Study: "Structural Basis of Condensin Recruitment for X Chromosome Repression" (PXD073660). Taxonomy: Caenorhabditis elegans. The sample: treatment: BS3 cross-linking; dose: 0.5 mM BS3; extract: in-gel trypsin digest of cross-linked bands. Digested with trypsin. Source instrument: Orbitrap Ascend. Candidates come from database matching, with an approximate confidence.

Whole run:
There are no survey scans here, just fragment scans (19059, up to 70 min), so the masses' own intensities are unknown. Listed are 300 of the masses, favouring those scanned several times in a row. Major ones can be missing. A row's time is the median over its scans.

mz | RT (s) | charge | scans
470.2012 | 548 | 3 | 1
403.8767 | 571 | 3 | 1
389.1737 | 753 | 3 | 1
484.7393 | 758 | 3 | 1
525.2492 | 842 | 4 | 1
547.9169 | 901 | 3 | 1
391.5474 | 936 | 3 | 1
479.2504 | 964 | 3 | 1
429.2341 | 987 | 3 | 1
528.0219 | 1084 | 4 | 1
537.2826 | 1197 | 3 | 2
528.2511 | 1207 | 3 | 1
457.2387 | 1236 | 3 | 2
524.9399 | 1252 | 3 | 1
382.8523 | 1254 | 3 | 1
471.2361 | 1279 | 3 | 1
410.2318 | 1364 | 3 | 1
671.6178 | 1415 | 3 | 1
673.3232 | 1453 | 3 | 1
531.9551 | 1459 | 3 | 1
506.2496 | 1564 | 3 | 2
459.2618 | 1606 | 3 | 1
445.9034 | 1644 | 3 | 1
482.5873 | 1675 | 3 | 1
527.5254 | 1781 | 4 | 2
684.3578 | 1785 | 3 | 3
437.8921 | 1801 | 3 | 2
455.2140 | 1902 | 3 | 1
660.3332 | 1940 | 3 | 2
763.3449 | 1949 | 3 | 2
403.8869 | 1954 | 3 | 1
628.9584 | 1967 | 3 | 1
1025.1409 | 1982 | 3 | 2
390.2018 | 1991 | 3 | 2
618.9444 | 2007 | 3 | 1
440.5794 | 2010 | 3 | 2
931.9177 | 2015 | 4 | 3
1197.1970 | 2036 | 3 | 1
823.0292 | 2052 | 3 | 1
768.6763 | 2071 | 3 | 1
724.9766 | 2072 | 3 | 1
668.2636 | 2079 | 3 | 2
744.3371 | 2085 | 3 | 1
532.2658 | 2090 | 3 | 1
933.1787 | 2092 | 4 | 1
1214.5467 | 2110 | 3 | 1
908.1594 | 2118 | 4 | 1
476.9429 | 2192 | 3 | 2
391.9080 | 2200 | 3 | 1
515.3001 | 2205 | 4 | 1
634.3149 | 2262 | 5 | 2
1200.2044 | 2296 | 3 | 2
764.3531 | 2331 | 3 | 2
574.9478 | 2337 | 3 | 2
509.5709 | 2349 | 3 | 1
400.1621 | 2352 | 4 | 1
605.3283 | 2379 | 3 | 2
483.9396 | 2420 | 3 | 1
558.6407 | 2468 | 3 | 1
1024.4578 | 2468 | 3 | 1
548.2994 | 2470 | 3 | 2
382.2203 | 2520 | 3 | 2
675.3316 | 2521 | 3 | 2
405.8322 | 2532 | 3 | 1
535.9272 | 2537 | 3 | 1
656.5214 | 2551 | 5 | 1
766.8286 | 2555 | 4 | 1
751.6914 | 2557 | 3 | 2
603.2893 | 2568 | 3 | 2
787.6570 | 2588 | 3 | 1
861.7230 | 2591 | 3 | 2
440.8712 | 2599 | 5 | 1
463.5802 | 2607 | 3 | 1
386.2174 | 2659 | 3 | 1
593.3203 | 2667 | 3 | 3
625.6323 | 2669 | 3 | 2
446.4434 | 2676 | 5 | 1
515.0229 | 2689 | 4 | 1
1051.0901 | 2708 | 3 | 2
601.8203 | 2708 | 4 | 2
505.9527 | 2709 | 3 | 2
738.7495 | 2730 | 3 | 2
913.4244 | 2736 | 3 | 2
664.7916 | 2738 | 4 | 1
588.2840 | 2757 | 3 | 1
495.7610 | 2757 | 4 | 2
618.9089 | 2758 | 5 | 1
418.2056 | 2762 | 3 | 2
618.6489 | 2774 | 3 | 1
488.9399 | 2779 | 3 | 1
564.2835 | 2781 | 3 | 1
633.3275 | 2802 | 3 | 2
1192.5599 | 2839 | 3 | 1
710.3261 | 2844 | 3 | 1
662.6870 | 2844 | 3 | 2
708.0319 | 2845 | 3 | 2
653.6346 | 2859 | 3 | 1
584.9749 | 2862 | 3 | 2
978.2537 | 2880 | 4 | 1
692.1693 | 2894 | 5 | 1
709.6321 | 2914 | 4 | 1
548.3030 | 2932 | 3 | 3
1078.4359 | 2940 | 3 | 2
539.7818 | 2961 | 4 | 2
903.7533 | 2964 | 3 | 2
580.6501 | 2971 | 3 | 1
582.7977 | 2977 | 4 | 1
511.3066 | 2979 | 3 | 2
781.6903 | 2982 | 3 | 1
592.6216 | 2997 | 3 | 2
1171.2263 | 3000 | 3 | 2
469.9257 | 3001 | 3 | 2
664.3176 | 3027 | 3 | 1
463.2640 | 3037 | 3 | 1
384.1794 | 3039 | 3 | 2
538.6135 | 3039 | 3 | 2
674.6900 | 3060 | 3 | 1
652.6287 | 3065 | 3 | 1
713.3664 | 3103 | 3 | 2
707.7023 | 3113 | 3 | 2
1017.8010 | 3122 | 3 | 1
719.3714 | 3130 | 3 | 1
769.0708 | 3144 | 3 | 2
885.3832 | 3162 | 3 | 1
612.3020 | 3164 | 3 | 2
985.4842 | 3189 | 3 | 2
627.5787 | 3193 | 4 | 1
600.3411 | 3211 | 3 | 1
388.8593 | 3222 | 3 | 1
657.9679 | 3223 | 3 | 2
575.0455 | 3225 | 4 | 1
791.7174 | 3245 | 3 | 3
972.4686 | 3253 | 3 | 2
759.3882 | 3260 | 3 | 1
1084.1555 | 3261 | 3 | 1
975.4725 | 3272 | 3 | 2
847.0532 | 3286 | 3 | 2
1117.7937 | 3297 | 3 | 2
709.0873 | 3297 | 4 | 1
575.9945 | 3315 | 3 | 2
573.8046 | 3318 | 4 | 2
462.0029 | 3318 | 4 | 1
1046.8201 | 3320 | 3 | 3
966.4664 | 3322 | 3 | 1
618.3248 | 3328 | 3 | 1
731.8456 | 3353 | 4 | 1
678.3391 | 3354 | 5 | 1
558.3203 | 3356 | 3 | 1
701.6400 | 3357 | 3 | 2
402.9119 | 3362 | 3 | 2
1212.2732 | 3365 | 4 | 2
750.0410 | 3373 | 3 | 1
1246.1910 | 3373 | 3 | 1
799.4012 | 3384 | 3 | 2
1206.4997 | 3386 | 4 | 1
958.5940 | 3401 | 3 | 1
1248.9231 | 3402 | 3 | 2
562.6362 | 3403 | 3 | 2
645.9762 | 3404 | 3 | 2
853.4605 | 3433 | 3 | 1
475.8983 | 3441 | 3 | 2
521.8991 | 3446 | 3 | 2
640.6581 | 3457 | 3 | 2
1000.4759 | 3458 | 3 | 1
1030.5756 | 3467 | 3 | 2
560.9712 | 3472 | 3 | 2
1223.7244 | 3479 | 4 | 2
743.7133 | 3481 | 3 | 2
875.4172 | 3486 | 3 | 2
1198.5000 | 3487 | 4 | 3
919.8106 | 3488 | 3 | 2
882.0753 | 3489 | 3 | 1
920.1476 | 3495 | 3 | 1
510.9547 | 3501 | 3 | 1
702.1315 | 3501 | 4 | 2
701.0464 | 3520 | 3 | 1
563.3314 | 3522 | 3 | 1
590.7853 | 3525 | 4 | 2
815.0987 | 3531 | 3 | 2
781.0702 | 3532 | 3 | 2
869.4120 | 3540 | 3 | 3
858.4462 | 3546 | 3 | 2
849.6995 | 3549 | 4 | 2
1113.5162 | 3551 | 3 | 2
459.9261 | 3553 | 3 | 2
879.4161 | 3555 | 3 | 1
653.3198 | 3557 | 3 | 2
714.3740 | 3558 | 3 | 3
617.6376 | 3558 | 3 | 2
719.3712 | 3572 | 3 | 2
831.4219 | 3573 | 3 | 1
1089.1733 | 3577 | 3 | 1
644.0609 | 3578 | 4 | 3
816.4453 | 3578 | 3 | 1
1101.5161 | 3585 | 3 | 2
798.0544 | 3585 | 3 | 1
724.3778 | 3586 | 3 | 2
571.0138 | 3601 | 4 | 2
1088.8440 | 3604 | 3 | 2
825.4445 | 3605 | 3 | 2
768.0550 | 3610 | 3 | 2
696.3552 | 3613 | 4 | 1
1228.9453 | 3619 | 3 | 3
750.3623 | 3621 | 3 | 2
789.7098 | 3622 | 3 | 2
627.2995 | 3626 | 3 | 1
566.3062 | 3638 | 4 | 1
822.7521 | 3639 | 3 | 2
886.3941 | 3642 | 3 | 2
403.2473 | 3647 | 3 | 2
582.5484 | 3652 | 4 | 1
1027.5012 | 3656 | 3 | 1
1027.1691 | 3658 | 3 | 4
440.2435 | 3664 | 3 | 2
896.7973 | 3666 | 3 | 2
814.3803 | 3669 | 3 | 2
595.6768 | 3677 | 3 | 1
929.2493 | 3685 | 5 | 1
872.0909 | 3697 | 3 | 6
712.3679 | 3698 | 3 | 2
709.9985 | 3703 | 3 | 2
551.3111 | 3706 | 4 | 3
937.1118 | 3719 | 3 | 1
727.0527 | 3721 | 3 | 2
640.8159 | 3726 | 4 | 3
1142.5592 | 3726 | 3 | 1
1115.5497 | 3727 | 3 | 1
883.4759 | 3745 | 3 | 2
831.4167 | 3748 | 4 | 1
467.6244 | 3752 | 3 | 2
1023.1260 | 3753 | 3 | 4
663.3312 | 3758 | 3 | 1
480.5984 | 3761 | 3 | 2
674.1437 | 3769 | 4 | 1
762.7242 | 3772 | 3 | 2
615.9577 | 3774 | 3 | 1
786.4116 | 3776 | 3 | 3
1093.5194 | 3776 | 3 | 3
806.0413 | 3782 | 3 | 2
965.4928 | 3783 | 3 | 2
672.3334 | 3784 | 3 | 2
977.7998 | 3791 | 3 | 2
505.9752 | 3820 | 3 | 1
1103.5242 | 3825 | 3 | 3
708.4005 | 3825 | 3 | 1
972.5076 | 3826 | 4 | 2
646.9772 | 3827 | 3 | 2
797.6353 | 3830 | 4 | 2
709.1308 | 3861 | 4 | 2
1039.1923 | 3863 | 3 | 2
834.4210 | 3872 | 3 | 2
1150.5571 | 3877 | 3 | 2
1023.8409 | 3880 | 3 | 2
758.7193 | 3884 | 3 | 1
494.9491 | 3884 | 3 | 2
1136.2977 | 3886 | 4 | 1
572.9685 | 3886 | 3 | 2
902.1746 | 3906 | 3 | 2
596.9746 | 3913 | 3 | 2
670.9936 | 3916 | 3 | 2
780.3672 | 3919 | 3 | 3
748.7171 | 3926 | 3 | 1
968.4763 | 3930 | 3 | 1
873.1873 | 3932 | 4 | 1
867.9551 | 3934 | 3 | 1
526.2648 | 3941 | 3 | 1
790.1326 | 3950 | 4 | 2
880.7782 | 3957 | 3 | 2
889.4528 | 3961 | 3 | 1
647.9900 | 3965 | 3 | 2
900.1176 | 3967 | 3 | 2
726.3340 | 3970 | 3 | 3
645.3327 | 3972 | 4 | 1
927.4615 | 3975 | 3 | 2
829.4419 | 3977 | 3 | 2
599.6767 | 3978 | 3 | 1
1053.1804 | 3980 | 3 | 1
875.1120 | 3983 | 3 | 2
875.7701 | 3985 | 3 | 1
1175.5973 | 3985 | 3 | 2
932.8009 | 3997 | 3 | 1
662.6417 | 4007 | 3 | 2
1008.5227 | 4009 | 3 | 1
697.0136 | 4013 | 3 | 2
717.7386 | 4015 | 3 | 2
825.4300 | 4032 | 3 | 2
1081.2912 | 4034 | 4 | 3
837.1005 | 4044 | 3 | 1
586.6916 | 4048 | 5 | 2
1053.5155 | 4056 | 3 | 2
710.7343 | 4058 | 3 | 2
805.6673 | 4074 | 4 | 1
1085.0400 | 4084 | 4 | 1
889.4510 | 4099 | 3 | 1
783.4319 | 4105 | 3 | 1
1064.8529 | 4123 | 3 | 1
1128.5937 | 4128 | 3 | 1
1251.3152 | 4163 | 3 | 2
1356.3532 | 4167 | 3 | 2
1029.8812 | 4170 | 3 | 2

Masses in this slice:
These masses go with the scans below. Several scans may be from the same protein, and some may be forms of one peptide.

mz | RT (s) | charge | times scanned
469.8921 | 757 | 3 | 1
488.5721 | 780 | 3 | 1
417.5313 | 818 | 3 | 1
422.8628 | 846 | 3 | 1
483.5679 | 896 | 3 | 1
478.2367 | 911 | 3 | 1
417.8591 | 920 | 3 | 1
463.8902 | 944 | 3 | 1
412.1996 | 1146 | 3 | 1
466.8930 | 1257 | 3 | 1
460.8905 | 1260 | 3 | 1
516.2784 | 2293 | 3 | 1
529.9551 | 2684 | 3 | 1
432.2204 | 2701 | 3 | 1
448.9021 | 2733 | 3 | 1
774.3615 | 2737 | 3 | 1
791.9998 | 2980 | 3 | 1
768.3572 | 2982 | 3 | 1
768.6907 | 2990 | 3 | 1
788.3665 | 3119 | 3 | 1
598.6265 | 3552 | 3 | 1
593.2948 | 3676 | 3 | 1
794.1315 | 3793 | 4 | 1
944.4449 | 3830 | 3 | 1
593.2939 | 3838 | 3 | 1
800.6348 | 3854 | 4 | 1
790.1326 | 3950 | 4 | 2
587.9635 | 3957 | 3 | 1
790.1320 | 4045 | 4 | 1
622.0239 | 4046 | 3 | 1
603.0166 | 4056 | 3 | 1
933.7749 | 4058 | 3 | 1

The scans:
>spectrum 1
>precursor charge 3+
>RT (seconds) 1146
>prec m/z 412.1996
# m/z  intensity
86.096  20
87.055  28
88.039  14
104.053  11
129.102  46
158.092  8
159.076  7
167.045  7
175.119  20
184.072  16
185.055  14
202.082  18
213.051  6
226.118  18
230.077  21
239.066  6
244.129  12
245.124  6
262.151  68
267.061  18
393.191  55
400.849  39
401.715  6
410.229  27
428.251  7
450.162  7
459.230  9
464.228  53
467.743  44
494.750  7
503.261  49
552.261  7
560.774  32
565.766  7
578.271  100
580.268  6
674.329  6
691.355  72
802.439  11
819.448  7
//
Peak labels: 175.119 y(1), 262.151 y(2), 393.191 y(3), 464.228 y(4), 578.271 y(5), 691.355 y(6), 819.448 y(7), 410.229 y(7)++, 467.743 y(8)++, 503.261 y(9)++, 560.774 y(10)++, 230.077 b(2), 158.092 y(1)-NH3, 245.124 y(2)-NH3, 674.329 y(6)-NH3, 401.715 y(7)-NH3++, 459.230 y(8)-NH3++, 494.750 y(9)-NH3++, 552.261 y(10)-NH3++, 213.051 b(2)-NH3, 87.055 a(1), 202.082 a(2), 244.129 DK internal, 428.251 ADKI internal, 86.096 imm L/I, 88.039 imm D, 104.053 imm M
ID: NDADKINAMSR
Probability: 0.99
Competing matches: none close
Source protein: Condensin complex subunit capg-1 (capg-1, G5EFJ4)

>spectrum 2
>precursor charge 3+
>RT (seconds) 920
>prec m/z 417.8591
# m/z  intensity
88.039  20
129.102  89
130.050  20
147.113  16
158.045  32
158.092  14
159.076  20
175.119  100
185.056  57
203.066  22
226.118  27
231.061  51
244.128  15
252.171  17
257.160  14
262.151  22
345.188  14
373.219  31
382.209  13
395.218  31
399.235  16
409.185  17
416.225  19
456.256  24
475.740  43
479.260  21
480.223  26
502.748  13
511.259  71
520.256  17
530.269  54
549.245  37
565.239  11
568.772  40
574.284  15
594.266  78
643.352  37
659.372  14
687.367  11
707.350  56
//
Peak labels: 175.119 y(1), 262.151 y(2), 409.185 y(3), 480.223 y(4), 594.266 y(5), 707.350 y(6), 475.740 y(8)++, 511.259 y(9)++, 568.772 y(10)++, 231.061 b(2), 158.092 y(1)-NH3, 345.188 y(3)-CH4SO, 416.225 y(4)-CH4SO, 530.269 y(5)-CH4SO, 643.352 y(6)-CH4SO, 479.260 y(9)-CH4SO++, 502.748 y(9)-NH3++, 88.039 a(1), 203.066 a(2), 244.128 DK internal
ID: N[Deamidated]DADKINAM[Oxidation]SR
Probability: 0.99
Competing matches: none close
Source protein: Condensin complex subunit capg-1 (capg-1, G5EFJ4)

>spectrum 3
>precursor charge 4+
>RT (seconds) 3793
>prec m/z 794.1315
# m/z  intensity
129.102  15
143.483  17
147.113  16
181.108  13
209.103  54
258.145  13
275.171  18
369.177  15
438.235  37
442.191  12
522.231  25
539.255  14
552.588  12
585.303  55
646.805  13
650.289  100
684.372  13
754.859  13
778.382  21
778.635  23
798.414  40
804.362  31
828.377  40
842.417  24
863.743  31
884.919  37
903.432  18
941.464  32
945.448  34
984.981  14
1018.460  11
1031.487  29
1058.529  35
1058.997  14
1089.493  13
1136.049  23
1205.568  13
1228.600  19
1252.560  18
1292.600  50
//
Peak labels: 147.113 y(1), 275.171 y(2), 438.235 y(3), 585.303 y(4), 684.372 y(5), 798.414 y(6), 1205.568 y(9), 1292.600 y(10), 646.805 y(10)++, 1136.049 y(18)++, 209.103 b(2), 522.231 b(5), 650.289 b(6), 804.362 b(8), 903.432 b(9), 1018.460 b(10), 1089.493 b(11), 1252.560 b(12), 754.859 b(14)++, 828.377 b(15)++, 552.588 b(15)+++, 884.919 b(16)++, 941.464 b(17)++, 984.981 b(18)++, 863.743 b(23)+++, 129.102 y(1)-H2O, 258.145 y(2)-NH3, 181.108 a(2), 369.177 PGVD internal, 442.191 PTDQ internal
ID: HAPTDQPGVDAYKQM[Oxidation]LISM[Dioxidation]LMNVFYQK
Probability: 0.50
Competing matches: HAPTDQPGVDAYKQM[Oxidation]LISMLM[Dioxidation]NVFYQK (0.35)
Localization is not certain.
Source protein: Condensin complex subunit capg-1 (capg-1, G5EFJ4)

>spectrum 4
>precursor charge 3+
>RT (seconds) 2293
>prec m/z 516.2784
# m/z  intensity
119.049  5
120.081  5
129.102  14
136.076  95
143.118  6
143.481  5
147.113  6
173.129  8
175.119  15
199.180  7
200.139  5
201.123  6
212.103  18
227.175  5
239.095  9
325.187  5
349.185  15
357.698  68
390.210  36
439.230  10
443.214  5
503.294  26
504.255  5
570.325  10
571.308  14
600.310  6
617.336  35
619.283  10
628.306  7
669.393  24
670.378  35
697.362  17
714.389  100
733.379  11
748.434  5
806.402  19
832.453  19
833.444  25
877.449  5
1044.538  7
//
Peak labels: 175.119 y(1), 390.210 y(3), 503.294 y(4), 617.336 y(5), 714.389 y(6), 357.698 y(6)++, 877.449 y(7), 439.230 y(7)++, 571.308 b(5), 670.378 b(6), 833.444 b(7), 1044.538 b(9), 600.310 y(5)-NH3, 697.362 y(6)-NH3, 349.185 y(6)-NH3++, 325.187 b(3)-H2O, 173.129 IS-CO internal, 201.123 IS internal, 212.103 PN internal, 443.214 N[Deamidated]LDV internal, 136.076 imm Y
ID: VKN[Deamidated]LDVYPNISQR
Probability: 0.95
Competing matches: none close
Source protein: Condensin complex subunit capg-1 (capg-1, G5EFJ4)

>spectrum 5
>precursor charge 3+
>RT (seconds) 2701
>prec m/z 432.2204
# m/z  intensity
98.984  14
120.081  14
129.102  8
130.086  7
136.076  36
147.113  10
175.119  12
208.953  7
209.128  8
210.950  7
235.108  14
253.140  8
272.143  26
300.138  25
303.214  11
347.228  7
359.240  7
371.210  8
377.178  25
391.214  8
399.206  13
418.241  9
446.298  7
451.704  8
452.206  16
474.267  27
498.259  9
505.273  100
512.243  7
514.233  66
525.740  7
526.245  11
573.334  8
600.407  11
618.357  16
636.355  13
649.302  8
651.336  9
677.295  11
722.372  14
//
Peak labels: 147.113 y(1), 303.214 y(2), 418.241 y(3), 505.273 y(4), 253.140 y(4)++, 618.357 y(5), 391.214 y(6)++, 498.259 y(8)++, 300.138 b(2), 399.206 b(3), 514.233 b(4), 677.295 b(5), 129.102 y(1)-H2O, 130.086 y(1)-NH3, 272.143 a(2), 371.210 a(3), 649.302 a(5), 136.076 imm Y
ID: [Delta:H(2)C(2)]-C[Carbamidomethyl]LVDYISDRK
Probability: 0.90
Competing matches: none close
Source protein: Condensin complex subunit capg-1 (capg-1, G5EFJ4)

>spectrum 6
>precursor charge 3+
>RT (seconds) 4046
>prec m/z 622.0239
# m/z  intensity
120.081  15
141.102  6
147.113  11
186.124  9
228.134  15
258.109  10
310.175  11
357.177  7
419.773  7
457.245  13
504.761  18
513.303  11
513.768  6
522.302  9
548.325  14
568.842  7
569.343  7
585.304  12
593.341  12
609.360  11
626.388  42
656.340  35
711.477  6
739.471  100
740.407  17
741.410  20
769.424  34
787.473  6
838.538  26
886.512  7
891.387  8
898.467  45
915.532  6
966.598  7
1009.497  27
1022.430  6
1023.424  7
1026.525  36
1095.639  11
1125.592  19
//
Peak labels: 147.113 y(1), 310.175 y(2), 457.245 y(3), 585.304 y(4), 656.340 y(5), 769.424 y(6), 898.467 y(7), 1026.525 y(8), 513.768 y(8)++, 1125.592 y(9), 513.303 b(4), 626.388 b(5), 739.471 b(6), 838.538 b(7), 419.773 b(7)++, 966.598 b(8), 1095.639 b(9), 548.325 b(9)++, 1009.497 y(8)-NH3, 504.761 y(8)-H2O++, 609.360 b(5)-NH3, 711.477 a(6), 228.134 VQ internal, 258.109 QE internal, 357.177 VQE internal, 120.081 imm F
ID: K[Carbamidomethyl]VIDLIVQELAQFYK
Probability: 0.55
Competing matches: [Carbamidomethyl]-KVIDLIVQELAQFYK (0.35)
Localization is not certain.
Source protein: Condensin complex subunit capg-1 (capg-1, G5EFJ4)

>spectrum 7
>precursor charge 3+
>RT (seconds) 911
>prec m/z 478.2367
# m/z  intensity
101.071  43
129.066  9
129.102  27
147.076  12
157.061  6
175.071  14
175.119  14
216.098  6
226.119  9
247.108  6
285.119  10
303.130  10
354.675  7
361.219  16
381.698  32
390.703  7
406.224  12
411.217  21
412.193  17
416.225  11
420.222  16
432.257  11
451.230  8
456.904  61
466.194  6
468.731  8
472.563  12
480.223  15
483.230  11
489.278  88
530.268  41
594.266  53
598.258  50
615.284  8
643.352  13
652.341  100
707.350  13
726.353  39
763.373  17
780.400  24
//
Relative to scan 2, this peptide measures about 181.13 Da heavier. The peaks in common include that scan's y(1), y(4), y(5) and y(6). Moved by the same mass: that scan's b(2) to 412.193 (b(3) here).
Peak labels: 175.119 y(1), 480.223 y(4), 594.266 y(5), 707.350 y(6), 412.193 b(3), 483.230 b(4), 598.258 b(5), 726.353 b(6), 420.222 b(7)++, 416.225 y(4)-CH4SO, 530.268 y(5)-CH4SO, 643.352 y(6)-CH4SO, 354.675 b(6)-H2O++, 411.217 b(7)-H2O++, 468.731 b(8)-NH3++, 456.904 p-CH4SO+++, 472.563 p-NH3+++
ID: [Delta:H(2)C(2)]-RNDADKINAM[Oxidation]SR
Probability: 0.80
Competing matches: none close
Source protein: Condensin complex subunit capg-1 (capg-1, G5EFJ4), if the peptide is right

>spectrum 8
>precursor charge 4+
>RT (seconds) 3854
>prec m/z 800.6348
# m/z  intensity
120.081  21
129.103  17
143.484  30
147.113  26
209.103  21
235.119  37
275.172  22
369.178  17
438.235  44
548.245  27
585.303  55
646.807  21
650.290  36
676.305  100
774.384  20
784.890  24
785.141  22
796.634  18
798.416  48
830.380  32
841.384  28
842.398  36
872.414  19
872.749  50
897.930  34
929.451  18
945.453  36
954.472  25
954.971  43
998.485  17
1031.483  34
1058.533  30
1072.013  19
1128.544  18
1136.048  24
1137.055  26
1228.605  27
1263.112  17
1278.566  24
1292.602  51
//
Peak labels: 147.113 y(1), 275.172 y(2), 438.235 y(3), 585.303 y(4), 798.416 y(6), 945.453 y(7), 1058.533 y(8), 209.103 b(2), 650.290 b(6), 872.414 b(23)+++, 129.103 y(1)-H2O, 369.178 PGVD internal, 120.081 imm F, 872.749 b(23)+++ M+1
ID: HAPTDQPGVDAYK[Carboxymethyl]QMLISMLM[Oxidation]NVFYQK
Probability: 0.25
Competing matches: none close
Source protein: Condensin complex subunit capg-1 (capg-1, G5EFJ4), if the peptide is right

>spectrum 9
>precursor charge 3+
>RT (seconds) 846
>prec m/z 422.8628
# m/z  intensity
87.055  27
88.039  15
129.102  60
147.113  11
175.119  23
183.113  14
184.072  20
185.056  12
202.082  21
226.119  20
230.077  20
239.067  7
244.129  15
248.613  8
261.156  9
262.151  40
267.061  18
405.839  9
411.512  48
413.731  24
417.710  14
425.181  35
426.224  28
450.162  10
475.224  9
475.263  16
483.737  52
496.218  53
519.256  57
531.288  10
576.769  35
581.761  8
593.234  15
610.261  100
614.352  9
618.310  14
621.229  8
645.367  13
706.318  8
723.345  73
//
Relative to scan 1, the neutral mass is about 31.99 Da heavier. The peaks in common include that scan's b(2), y(1) and y(2). Moved by the same mass, divided by the ion's charge: scan 1's y(3) to 425.181, y(4) to 496.218, y(5) to 610.261, y(6) to 723.345, y(7)++ to 426.224.
Peak labels: 175.119 y(1), 262.151 y(2), 425.181 y(3), 496.218 y(4), 248.613 y(4)++, 610.261 y(5), 723.345 y(6), 426.224 y(7)++, 483.737 y(8)++, 519.256 y(9)++, 576.769 y(10)++, 230.077 b(2), 593.234 y(5)-NH3, 706.318 y(6)-NH3, 417.710 y(7)-NH3++, 475.224 y(8)-NH3++, 87.055 a(1), 202.082 a(2), 244.129 DK internal, 88.039 imm D
ID: NDADKINAM[Dioxidation]SR
Probability: 0.90
Competing matches: none close
Source protein: Condensin complex subunit capg-1 (capg-1, G5EFJ4)

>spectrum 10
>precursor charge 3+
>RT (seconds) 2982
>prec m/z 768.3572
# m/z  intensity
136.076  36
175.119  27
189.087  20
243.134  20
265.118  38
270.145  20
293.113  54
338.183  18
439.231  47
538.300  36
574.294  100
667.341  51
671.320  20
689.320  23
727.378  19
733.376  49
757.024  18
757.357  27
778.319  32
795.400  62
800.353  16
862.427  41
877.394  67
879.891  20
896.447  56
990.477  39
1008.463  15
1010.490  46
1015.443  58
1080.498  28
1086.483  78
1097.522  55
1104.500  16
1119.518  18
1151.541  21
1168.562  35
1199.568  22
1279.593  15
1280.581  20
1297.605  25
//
Peak labels: 175.119 y(1), 574.294 y(5), 689.320 y(6), 1015.443 y(9), 1086.483 y(10), 1199.568 y(11), 879.891 y(16)++, 1008.463 y(19)++, 189.087 b(2), 1104.500 b(11), 800.353 y(7)-NH3, 270.145 b(3)-H2O
ID: STVGSILDDSELADT[Dehydrated]QDPSTNR
Probability: 0.25
Competing matches: STVGSILDDSELAD[Dehydrated]TQDPSTNR (0.15)
Localization is not certain.
Source protein: Condensin complex subunit capg-1 (capg-1, G5EFJ4), if the peptide is right

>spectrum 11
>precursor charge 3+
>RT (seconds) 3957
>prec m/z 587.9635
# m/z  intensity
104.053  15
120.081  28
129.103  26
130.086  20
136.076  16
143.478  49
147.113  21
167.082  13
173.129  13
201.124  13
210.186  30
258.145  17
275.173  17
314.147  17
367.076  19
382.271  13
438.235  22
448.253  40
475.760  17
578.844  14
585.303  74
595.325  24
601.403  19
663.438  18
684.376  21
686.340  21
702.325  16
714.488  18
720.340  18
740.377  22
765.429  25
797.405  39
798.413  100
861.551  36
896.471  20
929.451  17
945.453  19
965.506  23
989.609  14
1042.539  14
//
Peak labels: 147.113 y(1), 275.173 y(2), 438.235 y(3), 585.303 y(4), 684.376 y(5), 798.413 y(6), 929.451 y(7), 1042.539 y(8), 720.340 b(6), 129.103 y(1)-H2O, 130.086 y(1)-NH3, 258.145 y(2)-NH3, 686.340 y(11)-H2O++, 702.325 b(6)-H2O, 173.129 IS-CO internal, 201.124 IS internal, 104.053 imm M, 120.081 imm F, 136.076 imm Y
ID: QMLISM[Oxidation]LMNVFYQK
Probability: 0.55
Competing matches: QM[Oxidation]LISMLMNVFYQK (0.40)
Localization is not certain.
Source protein: Condensin complex subunit capg-1 (capg-1, G5EFJ4)

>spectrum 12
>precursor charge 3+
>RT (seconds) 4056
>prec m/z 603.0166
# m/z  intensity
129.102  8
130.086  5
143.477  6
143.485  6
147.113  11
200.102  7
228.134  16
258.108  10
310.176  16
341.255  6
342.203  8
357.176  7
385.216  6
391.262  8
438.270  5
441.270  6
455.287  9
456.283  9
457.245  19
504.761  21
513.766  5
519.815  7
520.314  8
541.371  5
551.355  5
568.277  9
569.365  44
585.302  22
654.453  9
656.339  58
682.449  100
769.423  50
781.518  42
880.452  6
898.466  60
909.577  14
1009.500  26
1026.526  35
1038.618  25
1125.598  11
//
Peak labels: 147.113 y(1), 310.176 y(2), 457.245 y(3), 585.302 y(4), 656.339 y(5), 769.423 y(6), 385.216 y(6)++, 898.466 y(7), 1026.526 y(8), 513.766 y(8)++, 1125.598 y(9), 341.255 b(3), 456.283 b(4), 569.365 b(5), 682.449 b(6), 781.518 b(7), 391.262 b(7)++, 909.577 b(8), 455.287 b(8)++, 1038.618 b(9), 519.815 b(9)++, 129.102 y(1)-H2O, 130.086 y(1)-NH3, 568.277 y(4)-NH3, 880.452 y(7)-H2O, 1009.500 y(8)-NH3, 504.761 y(8)-H2O++, 438.270 b(4)-H2O, 551.355 b(5)-H2O, 541.371 a(5), 654.453 a(6), 200.102 AQ internal, 228.134 VQ internal, 258.108 QE internal, 342.203 IDL internal, 357.176 VQE internal, 441.270 VIDL internal, 520.314 b(9)++ M+1
ID: KVIDLIVQELAQFYK
Probability: 0.99
Competing matches: none close
Source protein: Condensin complex subunit capg-1 (capg-1, G5EFJ4)

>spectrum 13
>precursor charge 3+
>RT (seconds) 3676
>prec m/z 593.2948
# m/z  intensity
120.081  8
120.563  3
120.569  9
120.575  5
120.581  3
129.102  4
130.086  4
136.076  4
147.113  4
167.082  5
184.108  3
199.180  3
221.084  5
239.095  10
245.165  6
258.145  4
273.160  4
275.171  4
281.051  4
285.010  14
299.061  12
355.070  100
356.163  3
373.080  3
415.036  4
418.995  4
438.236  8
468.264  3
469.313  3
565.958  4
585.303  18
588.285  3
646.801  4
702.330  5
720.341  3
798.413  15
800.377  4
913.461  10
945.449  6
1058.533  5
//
Peak labels: 147.113 y(1), 275.171 y(2), 438.236 y(3), 585.303 y(4), 798.413 y(6), 945.449 y(7), 1058.533 y(8), 646.801 y(10)++, 720.341 b(6), 129.102 y(1)-H2O, 130.086 y(1)-NH3, 258.145 y(2)-NH3, 356.163 b(3)-NH3, 468.264 b(4)-H2O, 702.330 b(6)-H2O, 120.081 imm F, 136.076 imm Y
ID: QMLISM[Oxidation]LM[Oxidation]NVFYQK
Probability: 0.99
Competing matches: none close
Source protein: Condensin complex subunit capg-1 (capg-1, G5EFJ4)

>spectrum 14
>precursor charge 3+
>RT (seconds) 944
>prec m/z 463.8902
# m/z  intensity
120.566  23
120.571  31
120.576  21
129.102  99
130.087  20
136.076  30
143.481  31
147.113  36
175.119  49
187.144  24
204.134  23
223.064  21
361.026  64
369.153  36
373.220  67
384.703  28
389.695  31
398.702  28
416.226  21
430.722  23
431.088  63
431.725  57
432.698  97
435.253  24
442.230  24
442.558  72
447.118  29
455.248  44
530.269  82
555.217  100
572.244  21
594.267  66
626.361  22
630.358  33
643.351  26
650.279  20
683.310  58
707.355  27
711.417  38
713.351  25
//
Peak labels: 175.119 y(1), 594.267 y(5), 707.355 y(6), 369.153 b(3), 555.217 b(5), 683.310 b(6), 398.702 b(7)++, 416.226 y(4)-CH4SO, 530.269 y(5)-CH4SO, 643.351 y(6)-CH4SO, 389.695 b(7)-H2O++, 442.558 p-CH4SO+++
ID: RN[Ammonia-loss]DADKINAM[Oxidation]SR
Probability: 0.40
Competing matches: none close
Source protein: Condensin complex subunit capg-1 (capg-1, G5EFJ4), if the peptide is right

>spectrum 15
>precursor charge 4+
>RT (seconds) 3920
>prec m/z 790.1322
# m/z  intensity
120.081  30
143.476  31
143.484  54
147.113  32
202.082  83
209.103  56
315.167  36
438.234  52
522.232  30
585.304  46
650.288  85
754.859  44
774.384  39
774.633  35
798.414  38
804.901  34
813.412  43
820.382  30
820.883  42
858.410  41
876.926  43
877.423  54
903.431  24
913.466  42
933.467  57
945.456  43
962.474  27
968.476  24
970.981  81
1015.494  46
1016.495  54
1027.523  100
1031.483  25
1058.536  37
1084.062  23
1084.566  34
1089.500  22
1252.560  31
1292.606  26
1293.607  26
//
Compared with scan 13, this peptide measures about 1379.64 Da heavier. Recurring here: scan 13's y(1), y(3), y(4), y(6), y(7) and y(8).
Peak labels: 147.113 y(1), 438.234 y(3), 585.304 y(4), 798.414 y(6), 945.456 y(7), 1058.536 y(8), 1292.606 y(10), 209.103 b(2), 522.232 b(5), 650.288 b(6), 903.431 b(9), 1089.500 b(11), 1252.560 b(12), 754.859 b(14)++, 820.382 b(15)++, 876.926 b(16)++, 933.467 b(17)++, 858.410 b(23)+++, 968.476 b(18)-NH3++, 120.081 imm F, 820.883 b(15)++ M+1, 877.423 b(16)++ M+1, 1293.607 y(10) M+1
ID: HAPTDQPGVDAYKQMLISM[Oxidation]LM[Oxidation]NVFYQK
Probability: 0.99
Competing matches: none close
Source protein: Condensin complex subunit capg-1 (capg-1, G5EFJ4)

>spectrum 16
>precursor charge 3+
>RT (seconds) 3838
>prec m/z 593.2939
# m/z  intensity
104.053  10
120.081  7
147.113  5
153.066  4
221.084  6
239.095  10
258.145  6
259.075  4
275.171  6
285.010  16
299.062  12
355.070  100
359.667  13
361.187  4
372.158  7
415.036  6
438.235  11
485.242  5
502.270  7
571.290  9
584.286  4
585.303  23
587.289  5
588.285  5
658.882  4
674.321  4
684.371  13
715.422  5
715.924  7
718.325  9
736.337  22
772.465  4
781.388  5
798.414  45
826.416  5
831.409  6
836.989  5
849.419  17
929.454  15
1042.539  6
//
The same precursor as scan 13, but 3 min later. A modification may sit on another residue here, which would move the fragments between the two sites. The peaks in common include that scan's y(1), y(2), y(3), y(4) and y(6).
Peak labels: 147.113 y(1), 275.171 y(2), 438.235 y(3), 585.303 y(4), 684.371 y(5), 798.414 y(6), 929.454 y(7), 1042.539 y(8), 502.270 b(4), 736.337 b(6), 849.419 b(7), 258.145 y(2)-NH3, 781.388 y(6)-NH3, 259.075 b(2)-NH3, 372.158 b(3)-NH3, 485.242 b(4)-NH3, 571.290 b(5)-H2O, 718.325 b(6)-H2O, 831.409 b(7)-H2O, 361.187 a(3), 587.289 p-H2O+++, 104.053 imm M, 120.081 imm F
ID: QM[Oxidation]LISM[Oxidation]LMNVFYQK
Probability: 0.99
Competing matches: none close
Source protein: Condensin complex subunit capg-1 (capg-1, G5EFJ4)

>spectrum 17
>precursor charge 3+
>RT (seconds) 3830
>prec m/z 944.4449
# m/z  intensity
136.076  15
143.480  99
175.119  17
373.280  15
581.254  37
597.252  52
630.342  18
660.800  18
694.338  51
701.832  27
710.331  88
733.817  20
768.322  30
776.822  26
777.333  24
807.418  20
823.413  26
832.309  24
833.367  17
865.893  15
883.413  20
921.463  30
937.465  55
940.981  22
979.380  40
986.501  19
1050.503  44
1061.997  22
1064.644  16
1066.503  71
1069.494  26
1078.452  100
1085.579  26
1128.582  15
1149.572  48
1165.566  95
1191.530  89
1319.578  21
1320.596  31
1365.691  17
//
Peak labels: 175.119 y(1), 597.252 y(4), 710.331 y(5), 823.413 y(6), 937.465 y(7), 1066.503 y(8), 1165.566 y(9), 1365.691 y(11), 832.309 b(7), 979.380 b(8), 1078.452 b(9), 1191.530 b(10), 1319.578 b(11), 733.817 b(12)++, 777.333 b(13)++, 883.413 b(15)++, 768.322 b(13)-H2O++, 1320.596 b(22)-NH3++, 136.076 imm Y
ID: ADYEDHTFVLQM[Oxidation]SIVENIIC[Carbamidomethyl]VM[Dioxidation]R
Probability: 0.90
Competing matches: none close
Source protein: Condensin complex subunit capg-1 (capg-1, G5EFJ4)

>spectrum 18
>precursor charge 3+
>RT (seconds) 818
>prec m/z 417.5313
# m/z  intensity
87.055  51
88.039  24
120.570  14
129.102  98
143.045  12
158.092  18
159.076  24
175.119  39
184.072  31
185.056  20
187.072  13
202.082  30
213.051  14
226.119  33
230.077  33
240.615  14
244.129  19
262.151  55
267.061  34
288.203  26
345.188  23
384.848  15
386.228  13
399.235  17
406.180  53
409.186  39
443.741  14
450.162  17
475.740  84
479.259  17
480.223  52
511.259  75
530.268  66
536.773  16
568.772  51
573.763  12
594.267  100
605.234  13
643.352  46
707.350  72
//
Relative to scan 2, the neutral mass is about 0.98 Da lighter. Shared peaks include that scan's y(2), y(3), y(4), y(5), y(6), y(8)++, y(9)++ and y(10)++. Moved by the same mass: that scan's b(2) to 230.077.
Peak labels: 175.119 y(1), 262.151 y(2), 409.186 y(3), 480.223 y(4), 240.615 y(4)++, 594.267 y(5), 707.350 y(6), 475.740 y(8)++, 511.259 y(9)++, 568.772 y(10)++, 230.077 b(2), 158.092 y(1)-NH3, 345.188 y(3)-CH4SO, 530.268 y(5)-CH4SO, 643.352 y(6)-CH4SO, 443.741 y(8)-CH4SO++, 479.259 y(9)-CH4SO++, 536.773 y(10)-CH4SO++, 213.051 b(2)-NH3, 87.055 a(1), 202.082 a(2), 159.076 DA-CO internal, 187.072 DA internal, 244.129 DK internal, 88.039 imm D
ID: NDADKINAM[Oxidation]SR
Probability: 0.99
Competing matches: none close
Source protein: Condensin complex subunit capg-1 (capg-1, G5EFJ4)

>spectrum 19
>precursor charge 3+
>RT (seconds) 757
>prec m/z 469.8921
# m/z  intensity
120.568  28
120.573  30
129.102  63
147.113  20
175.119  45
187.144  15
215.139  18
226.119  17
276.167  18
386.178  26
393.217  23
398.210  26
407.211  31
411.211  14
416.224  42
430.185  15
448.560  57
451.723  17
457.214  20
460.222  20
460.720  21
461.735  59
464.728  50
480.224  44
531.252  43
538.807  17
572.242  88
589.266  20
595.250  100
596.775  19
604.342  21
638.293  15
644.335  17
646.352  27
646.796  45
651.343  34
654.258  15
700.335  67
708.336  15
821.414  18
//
Peak labels: 175.119 y(1), 480.224 y(4), 595.250 y(5), 708.336 y(6), 386.178 b(3), 457.214 b(4), 572.242 b(5), 700.335 b(6), 407.211 b(7)++, 464.728 b(8)++, 416.224 y(4)-CH4SO, 531.252 y(5)-CH4SO, 644.335 y(6)-CH4SO, 398.210 b(7)-H2O++, 448.560 p-CH4SO+++
ID: RNDADKIN[Deamidated]AM[Oxidation]SR
Probability: 0.99
Competing matches: none close
Source protein: Condensin complex subunit capg-1 (capg-1, G5EFJ4)

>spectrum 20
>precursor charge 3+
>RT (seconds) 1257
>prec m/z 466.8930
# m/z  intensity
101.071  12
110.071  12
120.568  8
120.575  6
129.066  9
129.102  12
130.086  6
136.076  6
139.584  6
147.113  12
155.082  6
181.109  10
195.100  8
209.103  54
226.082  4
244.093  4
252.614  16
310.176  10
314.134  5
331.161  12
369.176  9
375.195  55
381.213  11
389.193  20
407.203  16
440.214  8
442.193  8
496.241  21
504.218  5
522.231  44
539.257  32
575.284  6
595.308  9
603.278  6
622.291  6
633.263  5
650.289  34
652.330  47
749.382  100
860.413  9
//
Against scan 15, the neutral mass is about 1758.84 Da lighter. Recurring here: scan 15's b(2), b(5), b(6) and y(1).
Peak labels: 147.113 y(1), 310.176 y(2), 381.213 y(3), 496.241 y(4), 595.308 y(5), 652.330 y(6), 749.382 y(7), 375.195 y(7)++, 209.103 b(2), 407.203 b(4), 522.231 b(5), 650.289 b(6), 129.102 y(1)-H2O, 130.086 y(1)-NH3, 860.413 y(8)-NH3, 389.193 b(4)-H2O, 195.100 b(4)-H2O++, 504.218 b(5)-H2O, 252.614 b(5)-H2O++, 633.263 b(6)-NH3, 181.109 a(2), 622.291 a(6), 155.082 PG internal, 244.093 DQ internal, 314.134 PTD internal, 369.176 PGVD internal, 440.214 PGVDA internal, 442.193 PTDQ internal, 603.278 PGVDAY internal, 101.071 imm Q, 110.071 imm H, 136.076 imm Y
ID: HAPTDQPGVDAYK
Probability: 0.99
Competing matches: none close
Source protein: Condensin complex subunit capg-1 (capg-1, G5EFJ4)

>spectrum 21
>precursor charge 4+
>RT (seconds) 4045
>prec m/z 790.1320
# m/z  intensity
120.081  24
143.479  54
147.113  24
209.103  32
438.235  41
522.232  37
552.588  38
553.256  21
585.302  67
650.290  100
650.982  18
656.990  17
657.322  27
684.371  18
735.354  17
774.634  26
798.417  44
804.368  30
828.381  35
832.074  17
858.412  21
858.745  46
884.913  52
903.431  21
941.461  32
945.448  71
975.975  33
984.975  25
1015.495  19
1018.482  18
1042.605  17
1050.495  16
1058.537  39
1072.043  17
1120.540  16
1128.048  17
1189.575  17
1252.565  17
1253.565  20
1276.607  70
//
Same precursor as scan 15, but 2 min later. A modification may sit on another residue here, which would move the fragments between the two sites. The peaks in common include scan 15's b(12), b(23)+++, y(1), y(3), y(4), y(6), y(7) and y(8).
Peak labels: 147.113 y(1), 438.235 y(3), 585.302 y(4), 684.371 y(5), 798.417 y(6), 945.448 y(7), 1058.537 y(8), 1189.575 y(9), 1276.607 y(10), 1128.048 y(18)++, 209.103 b(2), 522.232 b(5), 650.290 b(6), 804.368 b(8), 903.431 b(9), 1252.565 b(12), 828.381 b(15)++, 552.588 b(15)+++, 884.913 b(16)++, 941.461 b(17)++, 984.975 b(18)++, 656.990 b(18)+++, 1050.495 b(19)++, 858.412 b(23)+++, 975.975 b(18)-H2O++, 120.081 imm F, 657.322 b(18)+++ M+1, 858.745 b(23)+++ M+1, 1253.565 b(12) M+1
ID: HAPTDQPGVDAYKQM[Oxidation]LISMLM[Oxidation]NVFYQK
Probability: 0.99
Competing matches: none close
Source protein: Condensin complex subunit capg-1 (capg-1, G5EFJ4)

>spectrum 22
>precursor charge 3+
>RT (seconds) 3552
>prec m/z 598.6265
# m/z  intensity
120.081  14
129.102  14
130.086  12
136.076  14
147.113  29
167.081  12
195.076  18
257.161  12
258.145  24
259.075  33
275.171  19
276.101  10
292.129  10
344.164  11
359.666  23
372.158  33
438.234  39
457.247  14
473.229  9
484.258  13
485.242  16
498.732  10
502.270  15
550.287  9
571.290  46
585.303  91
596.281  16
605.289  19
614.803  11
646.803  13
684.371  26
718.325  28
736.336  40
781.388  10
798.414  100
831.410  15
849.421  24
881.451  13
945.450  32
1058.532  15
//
Relative to scan 13, the neutral mass is about 16.00 Da heavier. The peaks in common include that scan's y(1), y(2), y(3), y(4), y(6), y(7) and y(8). Moved by the same mass: that scan's b(6) to 736.336.
Peak labels: 147.113 y(1), 275.171 y(2), 438.234 y(3), 585.303 y(4), 684.371 y(5), 798.414 y(6), 945.450 y(7), 473.229 y(7)++, 1058.532 y(8), 736.336 b(6), 849.421 b(7), 129.102 y(1)-H2O, 130.086 y(1)-NH3, 257.161 y(2)-H2O, 258.145 y(2)-NH3, 781.388 y(6)-NH3, 881.451 y(7)-CH4SO, 718.325 b(6)-H2O, 831.410 b(7)-H2O, 292.129 YQ internal, 120.081 imm F, 136.076 imm Y
ID: QM[Dioxidation]LISMLM[Oxidation]NVFYQK
Probability: 0.60
Competing matches: QMLISM[Dioxidation]LM[Oxidation]NVFYQK (0.25)
Localization is not certain.
Source protein: Condensin complex subunit capg-1 (capg-1, G5EFJ4)

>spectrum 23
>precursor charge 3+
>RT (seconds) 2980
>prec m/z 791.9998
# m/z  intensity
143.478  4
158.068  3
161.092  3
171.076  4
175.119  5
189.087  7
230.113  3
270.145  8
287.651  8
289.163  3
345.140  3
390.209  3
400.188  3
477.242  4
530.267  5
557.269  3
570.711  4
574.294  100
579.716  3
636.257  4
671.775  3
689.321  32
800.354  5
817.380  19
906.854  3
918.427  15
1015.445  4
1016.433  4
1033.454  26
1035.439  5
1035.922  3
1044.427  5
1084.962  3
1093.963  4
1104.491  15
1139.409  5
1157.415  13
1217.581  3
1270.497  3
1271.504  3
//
Peak labels: 175.119 y(1), 289.163 y(2), 390.209 y(3), 477.242 y(4), 574.294 y(5), 287.651 y(5)++, 689.321 y(6), 817.380 y(7), 918.427 y(8), 1033.454 y(9), 1104.491 y(10), 1217.581 y(11), 189.087 b(2), 1157.415 b(11), 1270.497 b(12), 557.269 y(5)-NH3, 800.354 y(7)-NH3, 400.188 y(7)-H2O++, 1015.445 y(9)-H2O, 1016.433 y(9)-NH3, 171.076 b(2)-H2O, 270.145 b(3)-H2O, 1139.409 b(11)-H2O, 161.092 a(2), 230.113 TQ internal, 345.140 DTQ internal, 1271.504 b(12) M+1
ID: STVGSILDDSELADTQDPSTNR, carrying an iron(III) ion in place of three protons (+52.911 Da) at an undetermined site
Probability: 0.90
Competing matches: none close
Source protein: Condensin complex subunit capg-1 (capg-1, G5EFJ4)

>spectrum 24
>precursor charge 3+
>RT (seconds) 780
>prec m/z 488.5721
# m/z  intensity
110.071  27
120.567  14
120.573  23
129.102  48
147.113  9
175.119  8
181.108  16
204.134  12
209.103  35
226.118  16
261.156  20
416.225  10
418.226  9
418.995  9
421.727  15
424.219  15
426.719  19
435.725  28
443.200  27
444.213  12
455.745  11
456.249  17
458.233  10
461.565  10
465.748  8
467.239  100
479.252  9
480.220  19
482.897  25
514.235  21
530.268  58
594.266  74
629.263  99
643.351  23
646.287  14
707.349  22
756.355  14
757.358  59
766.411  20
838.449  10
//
Relative to scan 18, this peptide measures about 213.12 Da heavier. Shared peaks include that scan's y(1), y(4), y(5) and y(6). Shifted by that mass: that scan's b(2) to 443.200 (b(3) here).
Peak labels: 175.119 y(1), 480.220 y(4), 594.266 y(5), 707.349 y(6), 418.226 y(7)++, 443.200 b(3), 514.235 b(4), 629.263 b(5), 757.358 b(6), 435.725 b(7)++, 416.225 y(4)-CH4SO, 530.268 y(5)-CH4SO, 643.351 y(6)-CH4SO, 426.719 b(7)-H2O++, 467.239 p-CH4SO+++, 482.897 p-NH3+++
ID: [Carbamidomethyl]-RNDADKINAM[Oxidation]SR
Probability: 0.55
Competing matches: RND[Carbamidomethyl]ADKINAM[Oxidation]SR (0.15)
Localization is not certain.
Source protein: Condensin complex subunit capg-1 (capg-1, G5EFJ4), if the peptide is right

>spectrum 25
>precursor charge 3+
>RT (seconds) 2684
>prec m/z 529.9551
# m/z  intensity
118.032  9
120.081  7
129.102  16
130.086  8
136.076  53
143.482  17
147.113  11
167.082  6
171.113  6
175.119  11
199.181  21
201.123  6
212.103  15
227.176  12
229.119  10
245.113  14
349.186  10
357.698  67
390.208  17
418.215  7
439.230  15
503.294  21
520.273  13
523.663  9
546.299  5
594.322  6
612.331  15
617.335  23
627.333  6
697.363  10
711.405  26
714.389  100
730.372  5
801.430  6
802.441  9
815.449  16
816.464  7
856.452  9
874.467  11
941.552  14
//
Relative to scan 4, this peptide measures about 41.03 Da heavier. Recurring here: scan 4's y(1), y(3), y(4), y(5), y(6), y(6)++ and y(7)++. Moved by the same mass: that scan's b(5) to 612.331, b(6) to 711.405, b(7) to 874.467.
Peak labels: 175.119 y(1), 390.208 y(3), 503.294 y(4), 617.335 y(5), 714.389 y(6), 357.698 y(6)++, 439.230 y(7)++, 612.331 b(5), 711.405 b(6), 874.467 b(7), 697.363 y(6)-NH3, 349.186 y(6)-NH3++, 594.322 b(5)-H2O, 856.452 b(7)-H2O, 201.123 IS internal, 212.103 PN internal, 229.119 LD internal, 136.076 imm Y
ID: [Acetyl]-VKNLDVYPNISQR
Probability: 0.70
Competing matches: none close
Source protein: Condensin complex subunit capg-1 (capg-1, G5EFJ4), if the peptide is right

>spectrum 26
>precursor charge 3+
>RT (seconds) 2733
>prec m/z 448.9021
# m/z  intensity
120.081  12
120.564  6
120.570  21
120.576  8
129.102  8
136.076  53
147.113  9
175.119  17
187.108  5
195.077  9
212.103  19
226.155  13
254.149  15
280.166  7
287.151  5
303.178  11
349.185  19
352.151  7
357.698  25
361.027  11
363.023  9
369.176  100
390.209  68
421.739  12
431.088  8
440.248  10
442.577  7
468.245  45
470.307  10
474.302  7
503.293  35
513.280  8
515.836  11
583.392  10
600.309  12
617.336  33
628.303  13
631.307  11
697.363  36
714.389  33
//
Compared with scan 4, the neutral mass is about 202.13 Da lighter. Shared peaks include that scan's y(1), y(3), y(4), y(5), y(6) and y(6)++. Shifted by that mass: that scan's b(5) to 369.176 (b(3) here), b(6) to 468.245 (b(4) here), b(7) to 631.307 (b(5) here).
Peak labels: 175.119 y(1), 303.178 y(2), 390.209 y(3), 503.293 y(4), 617.336 y(5), 714.389 y(6), 357.698 y(6)++, 254.149 b(2), 369.176 b(3), 468.245 b(4), 631.307 b(5), 600.309 y(5)-NH3, 697.363 y(6)-NH3, 349.185 y(6)-NH3++, 352.151 b(3)-NH3, 226.155 a(2), 440.248 a(4), 212.103 PN internal, 136.076 imm Y
ID: [Delta:H(2)C(2)]-NLDVYPNISQR
Probability: 0.85
Competing matches: none close
Source protein: Condensin complex subunit capg-1 (capg-1, G5EFJ4)

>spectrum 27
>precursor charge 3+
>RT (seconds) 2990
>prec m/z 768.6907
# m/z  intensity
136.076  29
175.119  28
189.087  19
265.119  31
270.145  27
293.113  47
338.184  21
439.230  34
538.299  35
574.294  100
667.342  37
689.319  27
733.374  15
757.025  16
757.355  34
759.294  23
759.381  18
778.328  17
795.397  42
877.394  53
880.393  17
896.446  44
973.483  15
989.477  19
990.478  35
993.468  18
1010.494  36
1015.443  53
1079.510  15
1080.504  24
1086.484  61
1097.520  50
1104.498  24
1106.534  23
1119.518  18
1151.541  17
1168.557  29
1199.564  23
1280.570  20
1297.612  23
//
Peak labels: no ion series assigned
ID: unidentified

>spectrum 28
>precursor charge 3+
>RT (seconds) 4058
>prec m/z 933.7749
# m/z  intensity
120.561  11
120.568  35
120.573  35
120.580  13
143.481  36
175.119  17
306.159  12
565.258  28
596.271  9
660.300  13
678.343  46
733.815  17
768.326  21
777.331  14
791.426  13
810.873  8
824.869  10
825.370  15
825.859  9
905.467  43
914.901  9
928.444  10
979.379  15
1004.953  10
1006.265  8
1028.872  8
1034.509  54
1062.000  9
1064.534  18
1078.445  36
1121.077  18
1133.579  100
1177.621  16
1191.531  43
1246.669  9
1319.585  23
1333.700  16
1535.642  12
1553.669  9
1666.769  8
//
Compared with scan 17, this peptide measures about 32.01 Da lighter. The peaks in common include that scan's b(8), b(9), b(10), b(11), b(12)++, b(13)++ and y(1). Moved by the same mass: that scan's y(7) to 905.467, y(8) to 1034.509, y(9) to 1133.579, y(11) to 1333.700.
Peak labels: 175.119 y(1), 306.159 y(2), 565.258 y(4), 678.343 y(5), 791.426 y(6), 905.467 y(7), 1034.509 y(8), 1133.579 y(9), 1246.669 y(10), 1333.700 y(11), 979.379 b(8), 1078.445 b(9), 1191.531 b(10), 596.271 b(10)++, 1319.585 b(11), 660.300 b(11)++, 733.815 b(12)++, 1553.669 b(13), 777.331 b(13)++, 1004.953 b(17)++, 1535.642 b(13)-H2O, 768.326 b(13)-H2O++, 824.869 b(14)-H2O++, 825.370 b(14)-H2O++ M+1
ID: ADYEDHTFVLQM[Oxidation]SIVENIIC[Carbamidomethyl]VMR
Probability: 0.99
Competing matches: none close
Source protein: Condensin complex subunit capg-1 (capg-1, G5EFJ4)

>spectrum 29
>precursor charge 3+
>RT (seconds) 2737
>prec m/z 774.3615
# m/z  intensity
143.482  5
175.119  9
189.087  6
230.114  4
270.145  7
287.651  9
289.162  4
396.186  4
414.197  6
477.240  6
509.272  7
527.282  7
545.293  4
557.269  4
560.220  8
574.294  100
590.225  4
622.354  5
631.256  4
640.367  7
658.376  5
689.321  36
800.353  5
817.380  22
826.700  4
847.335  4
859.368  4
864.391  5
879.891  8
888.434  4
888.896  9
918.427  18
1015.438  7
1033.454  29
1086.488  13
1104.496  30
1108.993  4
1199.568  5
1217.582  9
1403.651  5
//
Compared with scan 23, the neutral mass is about 52.91 Da lighter. Recurring here: that scan's y(2), y(4), y(5), y(5)++, y(6), y(7), y(8) and y(9). Moved by the same mass: scan 23's b(11) to 1104.496, b(12) to 1217.582.
Peak labels: 175.119 y(1), 289.162 y(2), 477.240 y(4), 574.294 y(5), 287.651 y(5)++, 689.321 y(6), 817.380 y(7), 918.427 y(8), 1033.454 y(9), 888.896 y(16)++, 189.087 b(2), 545.293 b(6), 658.376 b(7), 888.434 b(9), 1104.496 b(11), 1217.582 b(12), 1403.651 b(14), 557.269 y(5)-NH3, 800.353 y(7)-NH3, 1015.438 y(9)-H2O, 879.891 y(16)-H2O++, 270.145 b(3)-H2O, 414.197 b(5)-H2O, 527.282 b(6)-H2O, 640.367 b(7)-H2O, 1086.488 b(11)-H2O, 1199.568 b(12)-H2O, 230.114 TQ internal
ID: STVGSILDDSELADTQDPSTNR
Probability: 0.99
Competing matches: none close
Source protein: Condensin complex subunit capg-1 (capg-1, G5EFJ4)

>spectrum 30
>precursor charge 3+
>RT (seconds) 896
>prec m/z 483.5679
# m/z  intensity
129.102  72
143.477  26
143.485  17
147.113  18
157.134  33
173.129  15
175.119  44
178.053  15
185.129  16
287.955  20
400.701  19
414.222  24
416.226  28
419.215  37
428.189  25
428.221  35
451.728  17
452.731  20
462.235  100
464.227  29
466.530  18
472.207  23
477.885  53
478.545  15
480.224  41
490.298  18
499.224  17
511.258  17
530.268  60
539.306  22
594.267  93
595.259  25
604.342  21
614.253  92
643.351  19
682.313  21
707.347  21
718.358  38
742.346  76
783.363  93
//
Compared with scan 18, this peptide measures about 198.11 Da heavier. Shared peaks include scan 18's y(1), y(4), y(5), y(6) and y(9)++. Moved by the same mass: scan 18's b(2) to 428.189 (b(3) here).
Peak labels: 175.119 y(1), 480.224 y(4), 594.267 y(5), 707.347 y(6), 511.258 y(9)++, 428.189 b(3), 499.224 b(4), 614.253 b(5), 742.346 b(6), 428.221 b(7)++, 416.226 y(4)-CH4SO, 530.268 y(5)-CH4SO, 643.351 y(6)-CH4SO, 419.215 b(7)-H2O++, 462.235 p-CH4SO+++
ID: [Acetyl]-RNDADKINAM[Oxidation]SR
Probability: 0.80
Competing matches: none close
Source protein: Condensin complex subunit capg-1 (capg-1, G5EFJ4), if the peptide is right

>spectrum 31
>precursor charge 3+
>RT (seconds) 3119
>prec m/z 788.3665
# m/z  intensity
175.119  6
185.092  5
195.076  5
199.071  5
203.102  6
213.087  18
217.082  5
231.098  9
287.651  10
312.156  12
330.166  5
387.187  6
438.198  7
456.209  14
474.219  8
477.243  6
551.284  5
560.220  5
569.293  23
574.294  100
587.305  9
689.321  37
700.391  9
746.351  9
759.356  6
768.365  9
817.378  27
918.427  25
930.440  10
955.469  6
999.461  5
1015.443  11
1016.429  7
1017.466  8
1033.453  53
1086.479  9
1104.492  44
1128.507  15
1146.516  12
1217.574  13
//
Compared with scan 29, the neutral mass is about 42.02 Da heavier. Recurring here: that scan's y(1), y(4), y(5), y(5)++, y(6), y(7), y(8) and y(9). Moved by the same mass: scan 29's b(2) to 231.098, b(6) to 587.305, b(7) to 700.391, b(9) to 930.440, b(11) to 1146.516.
Peak labels: 175.119 y(1), 477.243 y(4), 574.294 y(5), 287.651 y(5)++, 689.321 y(6), 817.378 y(7), 918.427 y(8), 1033.453 y(9), 1104.492 y(10), 1217.574 y(11), 231.098 b(2), 330.166 b(3), 387.187 b(4), 474.219 b(5), 587.305 b(6), 700.391 b(7), 930.440 b(9), 1017.466 b(10), 1146.516 b(11), 1015.443 y(9)-H2O, 1016.429 y(9)-NH3, 1086.479 y(10)-H2O, 213.087 b(2)-H2O, 312.156 b(3)-H2O, 456.209 b(5)-H2O, 569.293 b(6)-H2O, 999.461 b(10)-H2O, 1128.507 b(11)-H2O, 203.102 a(2), 185.092 PS internal, 199.071 SE-H2O internal, 217.082 SE internal
ID: [Acetyl]-STVGSILDDSELADTQDPSTNR
Probability: 0.85
Competing matches: none close
Source protein: Condensin complex subunit capg-1 (capg-1, G5EFJ4)

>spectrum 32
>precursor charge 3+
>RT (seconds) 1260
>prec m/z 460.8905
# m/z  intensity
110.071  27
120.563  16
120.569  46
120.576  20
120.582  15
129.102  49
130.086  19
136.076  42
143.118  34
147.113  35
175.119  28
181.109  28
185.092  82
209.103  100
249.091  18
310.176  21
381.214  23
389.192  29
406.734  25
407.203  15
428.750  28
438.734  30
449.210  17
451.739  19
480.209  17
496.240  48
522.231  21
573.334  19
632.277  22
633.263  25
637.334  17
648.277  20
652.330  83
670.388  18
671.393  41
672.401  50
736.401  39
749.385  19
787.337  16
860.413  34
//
Peak labels: no ion series assigned
ID: no confident match

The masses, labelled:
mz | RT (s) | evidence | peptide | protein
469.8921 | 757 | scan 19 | RNDADKIN[Deamidated]AM[Oxidation]SR | capg-1
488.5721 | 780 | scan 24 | [Carbamidomethyl]-RNDADKINAM[Oxidation]SR (uncertain) | capg-1, if the peptide is right
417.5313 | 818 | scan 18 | NDADKINAM[Oxidation]SR | capg-1
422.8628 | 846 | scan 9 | NDADKINAM[Dioxidation]SR | capg-1
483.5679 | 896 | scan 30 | [Acetyl]-RNDADKINAM[Oxidation]SR (uncertain) | capg-1, if the peptide is right
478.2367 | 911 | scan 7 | [Delta:H(2)C(2)]-RNDADKINAM[Oxidation]SR (uncertain) | capg-1, if the peptide is right
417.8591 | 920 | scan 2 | N[Deamidated]DADKINAM[Oxidation]SR | capg-1
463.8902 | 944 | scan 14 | RN[Ammonia-loss]DADKINAM[Oxidation]SR (only a guess) | capg-1, if the peptide is right
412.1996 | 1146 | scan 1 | NDADKINAMSR | capg-1
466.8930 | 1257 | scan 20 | HAPTDQPGVDAYK | capg-1
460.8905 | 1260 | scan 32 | unassigned | -
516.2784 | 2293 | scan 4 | VKN[Deamidated]LDVYPNISQR | capg-1
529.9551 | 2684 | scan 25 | [Acetyl]-VKNLDVYPNISQR (uncertain) | capg-1, if the peptide is right
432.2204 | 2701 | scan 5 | [Delta:H(2)C(2)]-C[Carbamidomethyl]LVDYISDRK | capg-1
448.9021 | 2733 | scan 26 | [Delta:H(2)C(2)]-NLDVYPNISQR | capg-1
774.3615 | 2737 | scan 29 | STVGSILDDSELADTQDPSTNR | capg-1
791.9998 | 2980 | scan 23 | STVGSILDDSELADTQDPSTNR, carrying an iron(III) ion in place of three protons (+52.911 Da) at an undetermined site | capg-1
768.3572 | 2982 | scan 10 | STVGSILDDSELADT[Dehydrated]QDPSTNR (only a guess) | capg-1, if the peptide is right
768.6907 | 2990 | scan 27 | unassigned | -
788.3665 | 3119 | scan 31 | [Acetyl]-STVGSILDDSELADTQDPSTNR | capg-1
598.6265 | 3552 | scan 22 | QM[Dioxidation]LISMLM[Oxidation]NVFYQK (site uncertain) | capg-1
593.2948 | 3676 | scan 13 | QMLISM[Oxidation]LM[Oxidation]NVFYQK | capg-1
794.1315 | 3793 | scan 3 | HAPTDQPGVDAYKQM[Oxidation]LISM[Dioxidation]LMNVFYQK (site uncertain) | capg-1
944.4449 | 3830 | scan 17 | ADYEDHTFVLQM[Oxidation]SIVENIIC[Carbamidomethyl]VM[Dioxidation]R | capg-1
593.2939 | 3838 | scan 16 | QM[Oxidation]LISM[Oxidation]LMNVFYQK | capg-1
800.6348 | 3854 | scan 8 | HAPTDQPGVDAYK[Carboxymethyl]QMLISMLM[Oxidation]NVFYQK (only a guess) | capg-1, if the peptide is right
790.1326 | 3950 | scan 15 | HAPTDQPGVDAYKQMLISM[Oxidation]LM[Oxidation]NVFYQK | capg-1
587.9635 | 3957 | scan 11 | QMLISM[Oxidation]LMNVFYQK (site uncertain) | capg-1
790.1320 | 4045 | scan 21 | HAPTDQPGVDAYKQM[Oxidation]LISMLM[Oxidation]NVFYQK | capg-1
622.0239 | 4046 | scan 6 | K[Carbamidomethyl]VIDLIVQELAQFYK (site uncertain) | capg-1
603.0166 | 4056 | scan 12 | KVIDLIVQELAQFYK | capg-1
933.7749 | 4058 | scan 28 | ADYEDHTFVLQM[Oxidation]SIVENIIC[Carbamidomethyl]VMR | capg-1

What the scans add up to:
- Scans 1, 2, 3, 4, 5, 6, 9, 11, 12, 13, 15, 16, 17, 18, 19, 20, 21, 22, 23, 26, 28, 29 and 31: 11 peptides of Condensin complex subunit capg-1 (capg-1, G5EFJ4). These scans cover residues 479-500, 508-529 and 548-625 of its 1153 residues. Scans 7, 8, 10, 14, 24, 25 and 30 may belong here too.